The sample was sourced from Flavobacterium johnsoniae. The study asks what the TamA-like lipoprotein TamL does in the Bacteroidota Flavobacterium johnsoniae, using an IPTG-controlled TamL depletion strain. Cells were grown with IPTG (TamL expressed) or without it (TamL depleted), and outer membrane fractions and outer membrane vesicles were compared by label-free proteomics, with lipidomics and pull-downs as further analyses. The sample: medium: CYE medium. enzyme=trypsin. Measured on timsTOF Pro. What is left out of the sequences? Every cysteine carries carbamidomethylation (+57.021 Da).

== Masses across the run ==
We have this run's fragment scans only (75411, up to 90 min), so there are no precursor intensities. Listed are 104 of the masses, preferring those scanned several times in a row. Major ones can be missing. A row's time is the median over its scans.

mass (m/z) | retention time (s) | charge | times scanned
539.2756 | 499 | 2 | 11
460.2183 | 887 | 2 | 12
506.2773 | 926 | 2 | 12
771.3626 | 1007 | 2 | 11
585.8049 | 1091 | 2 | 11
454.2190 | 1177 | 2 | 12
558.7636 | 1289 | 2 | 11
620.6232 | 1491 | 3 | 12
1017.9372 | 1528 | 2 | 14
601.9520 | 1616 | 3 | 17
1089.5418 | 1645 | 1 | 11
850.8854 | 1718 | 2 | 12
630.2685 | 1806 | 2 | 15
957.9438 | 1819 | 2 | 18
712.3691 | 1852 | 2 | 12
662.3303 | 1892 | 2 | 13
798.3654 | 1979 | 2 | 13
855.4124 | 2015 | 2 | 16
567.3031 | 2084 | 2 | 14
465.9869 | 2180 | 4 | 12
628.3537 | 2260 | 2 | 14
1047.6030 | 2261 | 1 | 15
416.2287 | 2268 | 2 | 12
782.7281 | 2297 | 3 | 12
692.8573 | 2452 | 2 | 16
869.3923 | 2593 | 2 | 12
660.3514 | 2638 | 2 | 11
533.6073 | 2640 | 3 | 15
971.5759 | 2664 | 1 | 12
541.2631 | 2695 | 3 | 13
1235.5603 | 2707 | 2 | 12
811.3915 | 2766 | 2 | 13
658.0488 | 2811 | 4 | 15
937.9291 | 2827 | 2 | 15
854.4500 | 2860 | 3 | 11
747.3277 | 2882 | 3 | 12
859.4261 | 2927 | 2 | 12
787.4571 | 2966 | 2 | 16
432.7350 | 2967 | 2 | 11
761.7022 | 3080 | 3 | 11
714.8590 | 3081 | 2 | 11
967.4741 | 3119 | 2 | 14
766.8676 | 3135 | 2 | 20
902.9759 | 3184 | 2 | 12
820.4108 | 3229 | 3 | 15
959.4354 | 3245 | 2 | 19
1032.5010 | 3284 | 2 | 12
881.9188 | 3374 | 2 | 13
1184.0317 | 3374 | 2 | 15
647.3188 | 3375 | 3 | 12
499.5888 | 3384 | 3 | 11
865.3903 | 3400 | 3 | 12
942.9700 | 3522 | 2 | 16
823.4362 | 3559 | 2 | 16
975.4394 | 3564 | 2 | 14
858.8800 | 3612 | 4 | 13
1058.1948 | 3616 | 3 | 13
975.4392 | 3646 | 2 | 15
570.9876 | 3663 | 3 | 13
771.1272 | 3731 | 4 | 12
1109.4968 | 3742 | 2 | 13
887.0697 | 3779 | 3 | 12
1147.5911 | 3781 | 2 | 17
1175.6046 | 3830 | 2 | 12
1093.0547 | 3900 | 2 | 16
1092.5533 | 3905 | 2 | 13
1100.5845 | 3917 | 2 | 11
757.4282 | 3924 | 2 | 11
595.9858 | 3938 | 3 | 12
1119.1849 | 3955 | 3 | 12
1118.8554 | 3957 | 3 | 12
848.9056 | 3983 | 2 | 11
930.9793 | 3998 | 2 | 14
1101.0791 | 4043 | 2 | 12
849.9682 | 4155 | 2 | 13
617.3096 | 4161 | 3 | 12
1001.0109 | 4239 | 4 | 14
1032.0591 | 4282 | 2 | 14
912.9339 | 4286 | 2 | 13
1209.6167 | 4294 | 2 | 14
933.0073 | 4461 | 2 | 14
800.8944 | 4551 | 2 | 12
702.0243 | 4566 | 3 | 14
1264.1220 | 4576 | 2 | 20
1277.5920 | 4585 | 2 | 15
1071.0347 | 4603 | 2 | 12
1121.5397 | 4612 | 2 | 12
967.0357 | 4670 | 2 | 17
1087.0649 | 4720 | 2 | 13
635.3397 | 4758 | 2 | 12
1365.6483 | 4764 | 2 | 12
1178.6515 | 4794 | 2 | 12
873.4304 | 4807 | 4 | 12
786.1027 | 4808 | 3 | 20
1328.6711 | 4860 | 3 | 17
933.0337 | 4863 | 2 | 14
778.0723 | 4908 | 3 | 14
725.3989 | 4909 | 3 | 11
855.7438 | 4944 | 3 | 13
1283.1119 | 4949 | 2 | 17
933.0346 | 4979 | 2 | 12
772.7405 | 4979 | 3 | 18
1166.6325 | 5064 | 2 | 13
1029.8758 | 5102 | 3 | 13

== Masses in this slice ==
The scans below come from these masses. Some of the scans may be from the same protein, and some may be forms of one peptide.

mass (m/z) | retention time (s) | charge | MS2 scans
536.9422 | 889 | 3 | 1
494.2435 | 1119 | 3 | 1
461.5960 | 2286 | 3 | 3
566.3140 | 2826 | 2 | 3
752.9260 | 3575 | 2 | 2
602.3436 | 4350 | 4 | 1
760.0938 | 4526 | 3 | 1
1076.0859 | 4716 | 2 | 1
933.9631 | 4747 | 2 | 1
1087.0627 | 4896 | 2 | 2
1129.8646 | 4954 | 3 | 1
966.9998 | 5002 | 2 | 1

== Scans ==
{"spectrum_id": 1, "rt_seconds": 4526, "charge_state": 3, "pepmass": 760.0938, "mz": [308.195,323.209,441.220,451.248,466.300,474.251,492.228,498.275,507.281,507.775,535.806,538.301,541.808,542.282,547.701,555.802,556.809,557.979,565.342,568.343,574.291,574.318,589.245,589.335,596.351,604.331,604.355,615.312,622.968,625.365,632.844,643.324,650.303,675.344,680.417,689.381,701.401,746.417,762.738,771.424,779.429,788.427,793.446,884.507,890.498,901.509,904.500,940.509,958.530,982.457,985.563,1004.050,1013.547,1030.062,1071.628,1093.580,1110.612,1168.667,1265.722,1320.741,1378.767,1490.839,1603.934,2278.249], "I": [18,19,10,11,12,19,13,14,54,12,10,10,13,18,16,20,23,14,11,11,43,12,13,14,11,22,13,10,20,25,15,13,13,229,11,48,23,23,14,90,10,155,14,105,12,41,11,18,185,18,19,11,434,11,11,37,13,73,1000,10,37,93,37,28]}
Peptide call: KITEADLIEPPIGIITENGVR [low, 50%]; else KITEADLIEPPIGLITENGVR [low, 50%]
Mass alone cannot separate the I and L versions.
Source protein: Malate synthase (Fjoh_1738, A5FJ45)
Marked peaks (best match):
- y5, 574.291
- y6, 675.344
- y7, 788.427
- y8, 901.509
- y9, 958.530
- y10, 1071.628
- y11, 1168.667
- y12, 1265.722
- b7, 771.424
- b8, 884.507
- b9, 1013.547
- b9(2+), 507.281
- b10, 1110.612
- b10(2+), 555.802
- b11(2+), 604.331
- b12, 1320.741
- b13(2+), 689.381
- b14, 1490.839
- b15, 1603.934
- y9-H2O, 940.509
- b9-H2O(2+), 498.275
- b10-NH3, 1093.580
- parent, 2278.249
- int(PPI), 308.195

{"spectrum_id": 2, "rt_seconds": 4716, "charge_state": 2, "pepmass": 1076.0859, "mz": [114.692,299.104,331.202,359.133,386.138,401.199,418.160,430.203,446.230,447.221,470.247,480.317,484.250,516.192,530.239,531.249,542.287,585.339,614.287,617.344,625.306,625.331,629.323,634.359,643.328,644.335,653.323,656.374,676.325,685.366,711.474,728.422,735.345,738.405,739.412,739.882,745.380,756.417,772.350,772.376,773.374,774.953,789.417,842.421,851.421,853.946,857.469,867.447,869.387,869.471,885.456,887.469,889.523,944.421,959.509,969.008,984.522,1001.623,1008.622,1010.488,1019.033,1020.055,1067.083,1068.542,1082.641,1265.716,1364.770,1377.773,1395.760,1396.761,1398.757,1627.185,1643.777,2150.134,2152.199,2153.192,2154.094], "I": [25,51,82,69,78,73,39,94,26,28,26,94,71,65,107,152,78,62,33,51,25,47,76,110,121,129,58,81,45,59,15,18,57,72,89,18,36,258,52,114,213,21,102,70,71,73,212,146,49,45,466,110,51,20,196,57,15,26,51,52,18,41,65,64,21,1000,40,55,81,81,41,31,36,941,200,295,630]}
Peptide call: ITEADLIEPPIGIITEN[Deamidated]GVR [low, 45%]; else ITEADLIEPPIGLITEN[Deamidated]GVR [low, 45%]
Mass alone cannot separate the I and L versions.
Source protein: Malate synthase (Fjoh_1738, A5FJ45)
Marked peaks (best match):
- y4, 446.230
- y6, 676.325
- y7, 789.417
- y9, 959.509
- y11(2+), 585.339
- y13, 1395.760
- y18(2+), 969.008
- b5, 530.239
- b6, 643.328
- b7, 756.417
- b8, 885.456
- y7-NH3, 772.376
- b6-H2O, 625.331
- b7-H2O, 738.405
- b8-H2O, 867.447
- a7, 728.422
- parent-H2O(2+), 1067.083
- y13+i, 1396.761

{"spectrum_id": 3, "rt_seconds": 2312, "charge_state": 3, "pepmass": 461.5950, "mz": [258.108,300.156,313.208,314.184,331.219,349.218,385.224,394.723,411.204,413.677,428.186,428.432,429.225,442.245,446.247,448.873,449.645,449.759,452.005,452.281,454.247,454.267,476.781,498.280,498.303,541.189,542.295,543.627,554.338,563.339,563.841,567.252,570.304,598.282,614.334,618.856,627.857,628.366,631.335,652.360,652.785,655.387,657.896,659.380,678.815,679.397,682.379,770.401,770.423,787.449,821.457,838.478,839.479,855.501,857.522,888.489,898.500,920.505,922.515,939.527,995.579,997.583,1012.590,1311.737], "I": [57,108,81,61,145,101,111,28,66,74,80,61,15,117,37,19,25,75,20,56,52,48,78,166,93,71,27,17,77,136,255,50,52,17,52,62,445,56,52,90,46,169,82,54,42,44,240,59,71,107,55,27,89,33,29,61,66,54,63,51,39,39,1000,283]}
Peptide call: AGEIPKDLLDRR [very high, 99%]
Source protein: Malate synthase (Fjoh_1738, A5FJ45)
Marked peaks:
- y2, 331.219
- y3, 446.247
- y6, 787.449
- y8, 1012.590
- y9(2+), 563.339
- y10(2+), 627.857
- y11, 1311.737
- b3, 258.108
- y2-H2O, 313.208
- y5-NH3, 655.387
- y7-NH3(2+), 449.759
- y8-NH3(2+), 498.280
- y9-H2O(2+), 554.338
- y10-H2O(2+), 618.856
- b9-NH3, 920.505
- int(GEI), 300.156
- int(IPKD), 454.267
- int(LLDR), 498.303
- int(PKDLLD), 682.379

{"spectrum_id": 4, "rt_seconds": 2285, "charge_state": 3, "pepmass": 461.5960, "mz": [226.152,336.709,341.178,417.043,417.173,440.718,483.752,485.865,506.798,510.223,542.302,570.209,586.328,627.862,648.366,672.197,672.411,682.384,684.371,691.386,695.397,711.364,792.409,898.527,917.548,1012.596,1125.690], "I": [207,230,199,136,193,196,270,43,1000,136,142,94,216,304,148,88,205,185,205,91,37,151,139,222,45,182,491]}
Peptide call: AGEIPKDLLDRR [high, 90%]
Source protein: Malate synthase (Fjoh_1738, A5FJ45)
Marked peaks:
- y5, 672.411
- y5(2+), 336.709
- y8, 1012.596
- y8(2+), 506.798
- y9, 1125.690
- y10(2+), 627.862
- b7, 711.364
- y4-NH3, 542.302
- y7-NH3, 898.527

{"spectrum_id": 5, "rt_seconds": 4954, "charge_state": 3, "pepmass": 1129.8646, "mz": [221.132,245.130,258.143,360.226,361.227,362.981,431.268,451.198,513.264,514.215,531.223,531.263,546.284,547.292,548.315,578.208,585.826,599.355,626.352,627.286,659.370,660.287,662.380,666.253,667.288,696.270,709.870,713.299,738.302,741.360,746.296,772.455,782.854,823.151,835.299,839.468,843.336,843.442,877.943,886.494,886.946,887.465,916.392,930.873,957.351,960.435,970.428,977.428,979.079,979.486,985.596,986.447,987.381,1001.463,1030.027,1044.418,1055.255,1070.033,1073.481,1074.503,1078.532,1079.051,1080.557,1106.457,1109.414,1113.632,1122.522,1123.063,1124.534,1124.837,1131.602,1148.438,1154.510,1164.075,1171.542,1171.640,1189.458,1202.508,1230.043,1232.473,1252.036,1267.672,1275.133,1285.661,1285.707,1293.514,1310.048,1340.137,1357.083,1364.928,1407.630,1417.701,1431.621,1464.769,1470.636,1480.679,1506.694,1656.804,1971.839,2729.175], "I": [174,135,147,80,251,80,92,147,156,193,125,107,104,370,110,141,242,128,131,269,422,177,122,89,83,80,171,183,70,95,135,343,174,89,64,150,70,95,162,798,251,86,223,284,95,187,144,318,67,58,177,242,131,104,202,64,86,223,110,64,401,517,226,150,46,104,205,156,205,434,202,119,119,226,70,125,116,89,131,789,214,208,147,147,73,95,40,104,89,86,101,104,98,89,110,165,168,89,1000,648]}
Peptide call: TFMADFEDSTSPTWQNLMDGQVNLIDAVNK [high, 90%]
Source protein: Malate synthase (Fjoh_1738, A5FJ45)
Marked peaks:
- y3, 360.226
- y4, 431.268
- y5, 546.284
- y6, 659.370
- y7, 772.455
- y8, 886.494
- y10, 1113.632
- y11(2+), 585.826
- y12, 1285.661
- y17(2+), 979.486
- y18(2+), 1030.027
- y19(2+), 1078.532
- b4, 451.198
- b6, 713.299
- b8, 957.351
- b9, 1044.418
- b11, 1232.473
- b17, 1971.839
- b24, 2729.175
- y10-H2O(2+), 548.315
- y12-H2O, 1267.672
- y16-NH3(2+), 877.943
- y19-NH3(2+), 1070.033
- y21-NH3(2+), 1164.075
- a2, 221.132
- int(PTWQN), 627.286

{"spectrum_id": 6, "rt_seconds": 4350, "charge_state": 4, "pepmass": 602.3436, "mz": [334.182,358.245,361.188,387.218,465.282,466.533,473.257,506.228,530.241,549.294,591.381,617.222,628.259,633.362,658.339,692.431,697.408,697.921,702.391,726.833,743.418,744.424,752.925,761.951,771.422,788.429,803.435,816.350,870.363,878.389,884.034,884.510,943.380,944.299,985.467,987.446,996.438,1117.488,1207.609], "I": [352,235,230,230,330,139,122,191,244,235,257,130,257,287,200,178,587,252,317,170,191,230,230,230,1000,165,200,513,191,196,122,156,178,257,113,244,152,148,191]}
Peptide call: KITEADLIEPPIGIITENGVRK [low, 45%]; else KITEADLIEPPIGLITENGVRK [low, 45%]
Mass alone cannot separate the I and L versions.
Source protein: Malate synthase (Fjoh_1738, A5FJ45)
Marked peaks (best match):
- y6, 702.391
- y7, 803.435
- y13(2+), 697.408
- y13(3+), 465.282
- b6, 658.339
- b7, 771.422
- b8, 884.510
- y14-H2O(2+), 752.925
- int(PPIGII), 591.381

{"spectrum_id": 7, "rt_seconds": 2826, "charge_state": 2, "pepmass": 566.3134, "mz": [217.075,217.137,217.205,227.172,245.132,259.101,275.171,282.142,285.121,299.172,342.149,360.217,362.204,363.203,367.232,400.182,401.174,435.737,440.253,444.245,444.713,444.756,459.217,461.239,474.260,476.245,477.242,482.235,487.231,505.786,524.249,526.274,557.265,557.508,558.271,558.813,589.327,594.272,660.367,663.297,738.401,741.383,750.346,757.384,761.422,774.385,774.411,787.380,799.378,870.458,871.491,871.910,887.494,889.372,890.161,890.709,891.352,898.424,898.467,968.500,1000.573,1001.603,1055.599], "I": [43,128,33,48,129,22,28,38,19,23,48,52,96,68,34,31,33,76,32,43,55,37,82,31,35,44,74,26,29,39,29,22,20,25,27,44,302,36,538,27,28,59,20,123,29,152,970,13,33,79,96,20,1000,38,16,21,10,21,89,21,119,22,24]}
Peptide call: MIINALNSGAK [very high, 99%]
Source protein: Malate synthase (Fjoh_1738, A5FJ45)
Marked peaks:
- y3, 275.171
- y4, 362.204
- y5, 476.245
- y6, 589.327
- y7, 660.367
- y8, 774.411
- y9, 887.494
- y9(2+), 444.245
- y10, 1000.573
- b2, 245.132
- y5-NH3, 459.217
- y8-NH3, 757.384
- y9-NH3, 870.458
- y9-NH3(2+), 435.737
- b5-NH3, 526.274
- b10-NH3, 968.500
- a2, 217.137
- int(INA), 299.172

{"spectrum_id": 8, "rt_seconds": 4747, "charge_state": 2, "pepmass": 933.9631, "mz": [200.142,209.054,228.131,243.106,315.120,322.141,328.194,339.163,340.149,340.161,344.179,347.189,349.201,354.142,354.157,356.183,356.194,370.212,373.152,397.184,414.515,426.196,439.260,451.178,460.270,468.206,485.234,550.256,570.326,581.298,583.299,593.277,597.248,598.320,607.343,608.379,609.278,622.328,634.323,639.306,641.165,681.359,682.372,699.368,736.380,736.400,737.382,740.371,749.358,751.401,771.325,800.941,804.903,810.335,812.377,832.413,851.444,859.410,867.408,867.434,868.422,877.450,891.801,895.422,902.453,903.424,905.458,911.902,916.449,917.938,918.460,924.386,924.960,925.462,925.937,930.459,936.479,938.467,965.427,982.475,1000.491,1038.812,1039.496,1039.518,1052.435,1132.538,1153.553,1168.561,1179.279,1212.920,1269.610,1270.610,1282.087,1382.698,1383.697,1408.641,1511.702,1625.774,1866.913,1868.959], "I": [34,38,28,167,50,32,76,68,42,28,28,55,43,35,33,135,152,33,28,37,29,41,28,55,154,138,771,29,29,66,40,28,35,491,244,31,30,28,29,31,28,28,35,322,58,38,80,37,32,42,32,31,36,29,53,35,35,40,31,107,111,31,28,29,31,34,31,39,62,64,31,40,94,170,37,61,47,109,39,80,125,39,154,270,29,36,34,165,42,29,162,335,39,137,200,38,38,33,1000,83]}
Peptide call: NQLEITETAMEFLAEK [very high, 99%]
Source protein: Malate synthase (Fjoh_1738, A5FJ45)
Marked peaks:
- y3, 347.189
- y4, 460.270
- y5, 607.343
- y6, 736.380
- y7, 867.434
- y8, 938.467
- y9, 1039.518
- y10, 1168.561
- y11, 1269.610
- y12, 1382.698
- y13, 1511.702
- b2, 243.106
- b3, 356.194
- b4, 485.234
- b5, 598.320
- b6, 699.368
- b9, 1000.491
- y15-NH3(2+), 868.422
- b3-NH3, 339.163
- b4-NH3, 468.206
- b5-NH3, 581.298
- b6-H2O, 681.359
- b9-H2O, 982.475
- a3, 328.194
- a5, 570.326
- parent-H2O(2+), 924.960
- parent-NH3(2+), 925.462
- parent, 1866.913
- int(EIT), 344.179
- y12+i, 1383.697

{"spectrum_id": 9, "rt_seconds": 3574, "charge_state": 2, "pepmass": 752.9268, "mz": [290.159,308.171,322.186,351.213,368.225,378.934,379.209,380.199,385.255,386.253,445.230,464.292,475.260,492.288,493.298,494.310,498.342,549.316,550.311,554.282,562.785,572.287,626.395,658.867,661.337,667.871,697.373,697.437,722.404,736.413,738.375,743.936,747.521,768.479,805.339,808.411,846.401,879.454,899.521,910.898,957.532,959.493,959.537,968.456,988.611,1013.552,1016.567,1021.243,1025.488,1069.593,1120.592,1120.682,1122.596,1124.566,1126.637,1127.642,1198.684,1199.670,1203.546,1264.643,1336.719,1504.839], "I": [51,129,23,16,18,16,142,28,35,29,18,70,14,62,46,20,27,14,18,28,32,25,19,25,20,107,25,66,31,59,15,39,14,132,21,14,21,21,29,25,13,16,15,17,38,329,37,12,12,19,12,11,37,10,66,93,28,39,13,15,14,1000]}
Peptide call: GIHAIGGMAAQIPIR [very high, 99%]
Source protein: Malate synthase (Fjoh_1738, A5FJ45)
Marked peaks:
- y3, 385.255
- y4, 498.342
- y5, 626.395
- y6, 697.437
- y7, 768.479
- y8, 899.521
- y10, 1013.552
- y11, 1126.637
- y13(2+), 667.871
- b3, 308.171
- b4, 379.209
- b5, 492.288
- b6, 549.316
- b9, 808.411
- b10, 879.454
- b12, 1120.592
- y3-NH3, 368.225
- b3-H2O, 290.159
- a4, 351.213
- parent, 1504.839
- int(IHA), 322.186

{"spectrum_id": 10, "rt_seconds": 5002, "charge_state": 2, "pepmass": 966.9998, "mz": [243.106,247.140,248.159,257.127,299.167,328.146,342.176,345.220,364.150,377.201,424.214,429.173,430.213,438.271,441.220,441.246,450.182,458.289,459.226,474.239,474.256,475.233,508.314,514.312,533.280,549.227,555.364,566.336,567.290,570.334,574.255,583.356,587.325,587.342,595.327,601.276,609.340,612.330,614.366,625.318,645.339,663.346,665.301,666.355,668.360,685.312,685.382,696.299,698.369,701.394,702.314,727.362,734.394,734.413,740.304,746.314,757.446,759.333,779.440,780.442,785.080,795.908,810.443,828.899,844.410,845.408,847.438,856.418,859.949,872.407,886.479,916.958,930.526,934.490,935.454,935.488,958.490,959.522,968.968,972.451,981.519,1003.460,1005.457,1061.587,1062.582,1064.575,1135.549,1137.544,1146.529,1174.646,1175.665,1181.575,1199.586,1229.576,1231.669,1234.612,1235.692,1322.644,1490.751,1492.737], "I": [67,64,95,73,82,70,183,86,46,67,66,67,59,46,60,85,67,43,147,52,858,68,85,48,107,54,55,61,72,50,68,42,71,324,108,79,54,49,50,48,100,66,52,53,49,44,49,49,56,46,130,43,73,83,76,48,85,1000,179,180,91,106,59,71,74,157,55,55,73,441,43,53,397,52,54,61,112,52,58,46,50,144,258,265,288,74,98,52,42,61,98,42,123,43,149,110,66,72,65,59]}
Peptide call: [Gln->pyro-Glu]-QVTFDQGIMPVFIPETK [high, 90%]
Source protein: Malate synthase (Fjoh_1738, A5FJ45)
Marked peaks:
- y2, 248.159
- y3, 377.201
- y4, 474.256
- y5, 587.342
- y6, 734.413
- y8, 930.526
- y9, 1061.587
- y10, 1174.646
- y11, 1231.669
- b4, 459.226
- b5, 574.255
- b6, 702.314
- b7, 759.333
- b8, 872.407
- b9, 1003.460
- b11, 1199.586
- b4-H2O, 441.220
- b11-H2O, 1181.575
- parent-NH3(2+), 958.490
- int(TFD), 364.150
- int(QGIM), 430.213
- y9+i, 1062.582
Another precursor seems to contribute: VNQVGLSVSGGFDYFITK (2+, m/z 966.00): b3 342.176, b4 441.246, y4 508.314, y14 1490.751

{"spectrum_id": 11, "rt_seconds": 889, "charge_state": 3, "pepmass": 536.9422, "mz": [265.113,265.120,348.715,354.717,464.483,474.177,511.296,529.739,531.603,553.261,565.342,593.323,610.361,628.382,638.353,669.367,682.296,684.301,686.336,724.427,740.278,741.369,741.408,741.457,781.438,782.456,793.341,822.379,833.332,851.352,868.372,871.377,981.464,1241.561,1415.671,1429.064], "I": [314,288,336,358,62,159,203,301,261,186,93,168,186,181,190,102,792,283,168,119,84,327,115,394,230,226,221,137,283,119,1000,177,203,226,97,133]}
Peptide call: KIKEELGEENYEK [low, 45%]; else KIKEEIGEENYEK [low, 45%]
Mass alone cannot separate the I and L versions.
Source protein: Malate synthase (Fjoh_1738, A5FJ45)
Marked peaks (best match):
- y4, 553.261
- y5, 682.296
- y7, 868.372
- y8, 981.464
- b6, 741.457
- y6-H2O, 793.341
- y7-NH3, 851.352
- b5-H2O, 610.361
- b6-NH3, 724.427
- b7-NH3, 781.438

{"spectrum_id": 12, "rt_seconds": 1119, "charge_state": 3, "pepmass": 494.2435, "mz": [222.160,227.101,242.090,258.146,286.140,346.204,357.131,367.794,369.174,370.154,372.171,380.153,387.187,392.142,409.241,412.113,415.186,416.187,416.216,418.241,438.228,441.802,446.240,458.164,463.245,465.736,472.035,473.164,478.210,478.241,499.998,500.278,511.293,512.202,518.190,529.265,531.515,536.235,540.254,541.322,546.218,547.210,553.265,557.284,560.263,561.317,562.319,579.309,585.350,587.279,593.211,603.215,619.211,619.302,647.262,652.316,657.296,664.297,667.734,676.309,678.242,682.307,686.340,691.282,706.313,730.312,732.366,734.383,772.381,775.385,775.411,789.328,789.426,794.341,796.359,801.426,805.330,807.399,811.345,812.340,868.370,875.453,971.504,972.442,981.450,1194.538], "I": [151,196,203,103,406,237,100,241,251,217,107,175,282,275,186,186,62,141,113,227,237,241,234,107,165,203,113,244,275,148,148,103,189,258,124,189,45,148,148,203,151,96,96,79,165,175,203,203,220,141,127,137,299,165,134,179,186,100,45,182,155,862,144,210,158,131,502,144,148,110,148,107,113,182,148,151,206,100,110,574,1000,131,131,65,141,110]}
Peptide call: IKEELGEENYEK [low, 45%]; else IKEEIGEENYEK [low, 45%]
Mass alone cannot separate the I and L versions.
Source protein: Malate synthase (Fjoh_1738, A5FJ45)
Marked peaks (best match):
- y4, 553.265
- y5, 682.307
- y6, 811.345
- y7, 868.370
- y8, 981.450
- b4, 500.278
- y2-H2O, 258.146
- y4-NH3, 536.235
- y5-H2O, 664.297

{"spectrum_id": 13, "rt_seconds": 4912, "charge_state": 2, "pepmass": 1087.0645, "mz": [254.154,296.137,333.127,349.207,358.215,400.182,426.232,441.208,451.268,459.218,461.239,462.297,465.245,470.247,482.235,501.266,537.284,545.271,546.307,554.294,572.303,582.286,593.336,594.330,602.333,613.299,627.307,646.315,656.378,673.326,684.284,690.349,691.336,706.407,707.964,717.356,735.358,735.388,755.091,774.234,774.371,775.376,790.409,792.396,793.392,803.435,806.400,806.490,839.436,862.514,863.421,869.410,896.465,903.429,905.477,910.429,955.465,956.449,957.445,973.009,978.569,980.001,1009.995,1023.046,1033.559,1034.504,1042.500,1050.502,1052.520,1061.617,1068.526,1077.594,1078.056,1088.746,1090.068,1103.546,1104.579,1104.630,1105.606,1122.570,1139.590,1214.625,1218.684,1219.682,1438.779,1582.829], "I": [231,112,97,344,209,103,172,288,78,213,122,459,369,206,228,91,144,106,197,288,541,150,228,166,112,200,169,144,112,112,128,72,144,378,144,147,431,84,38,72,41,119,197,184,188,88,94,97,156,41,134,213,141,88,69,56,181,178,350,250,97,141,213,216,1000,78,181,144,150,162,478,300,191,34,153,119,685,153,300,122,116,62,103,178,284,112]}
Peptide call: unidentified

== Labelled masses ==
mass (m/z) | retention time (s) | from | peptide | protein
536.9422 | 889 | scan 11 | KIKEELGEENYEK (I or L uncertain) | Malate synthase (A5FJ45)
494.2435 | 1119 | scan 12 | IKEELGEENYEK (I or L uncertain) | Malate synthase (A5FJ45)
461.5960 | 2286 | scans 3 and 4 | AGEIPKDLLDRR | Malate synthase (A5FJ45)
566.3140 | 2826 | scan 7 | MIINALNSGAK | Malate synthase (A5FJ45)
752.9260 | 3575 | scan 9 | GIHAIGGMAAQIPIR | Malate synthase (A5FJ45)
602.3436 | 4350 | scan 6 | KITEADLIEPPIGIITENGVRK (I or L uncertain) | Malate synthase (A5FJ45)
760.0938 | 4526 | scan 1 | KITEADLIEPPIGIITENGVR (I or L uncertain) | Malate synthase (A5FJ45)
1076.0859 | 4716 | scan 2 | ITEADLIEPPIGIITEN[Deamidated]GVR (I or L uncertain) | Malate synthase (A5FJ45)
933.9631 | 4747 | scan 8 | NQLEITETAMEFLAEK | Malate synthase (A5FJ45)
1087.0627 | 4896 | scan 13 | not assigned | -
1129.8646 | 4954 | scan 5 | TFMADFEDSTSPTWQNLMDGQVNLIDAVNK | Malate synthase (A5FJ45)
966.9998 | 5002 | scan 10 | [Gln->pyro-Glu]-QVTFDQGIMPVFIPETK | Malate synthase (A5FJ45)

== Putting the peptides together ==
- Scans 1, 2, 3, 4, 5, 6, 7, 8, 9, 10, 11 and 12: 11 peptides of Malate synthase (Fjoh_1738, A5FJ45). These scans cover residues 10-25, 63-79, 88-99, 110-150, 332-346, 407-428 and 497-509 of its 540 residues.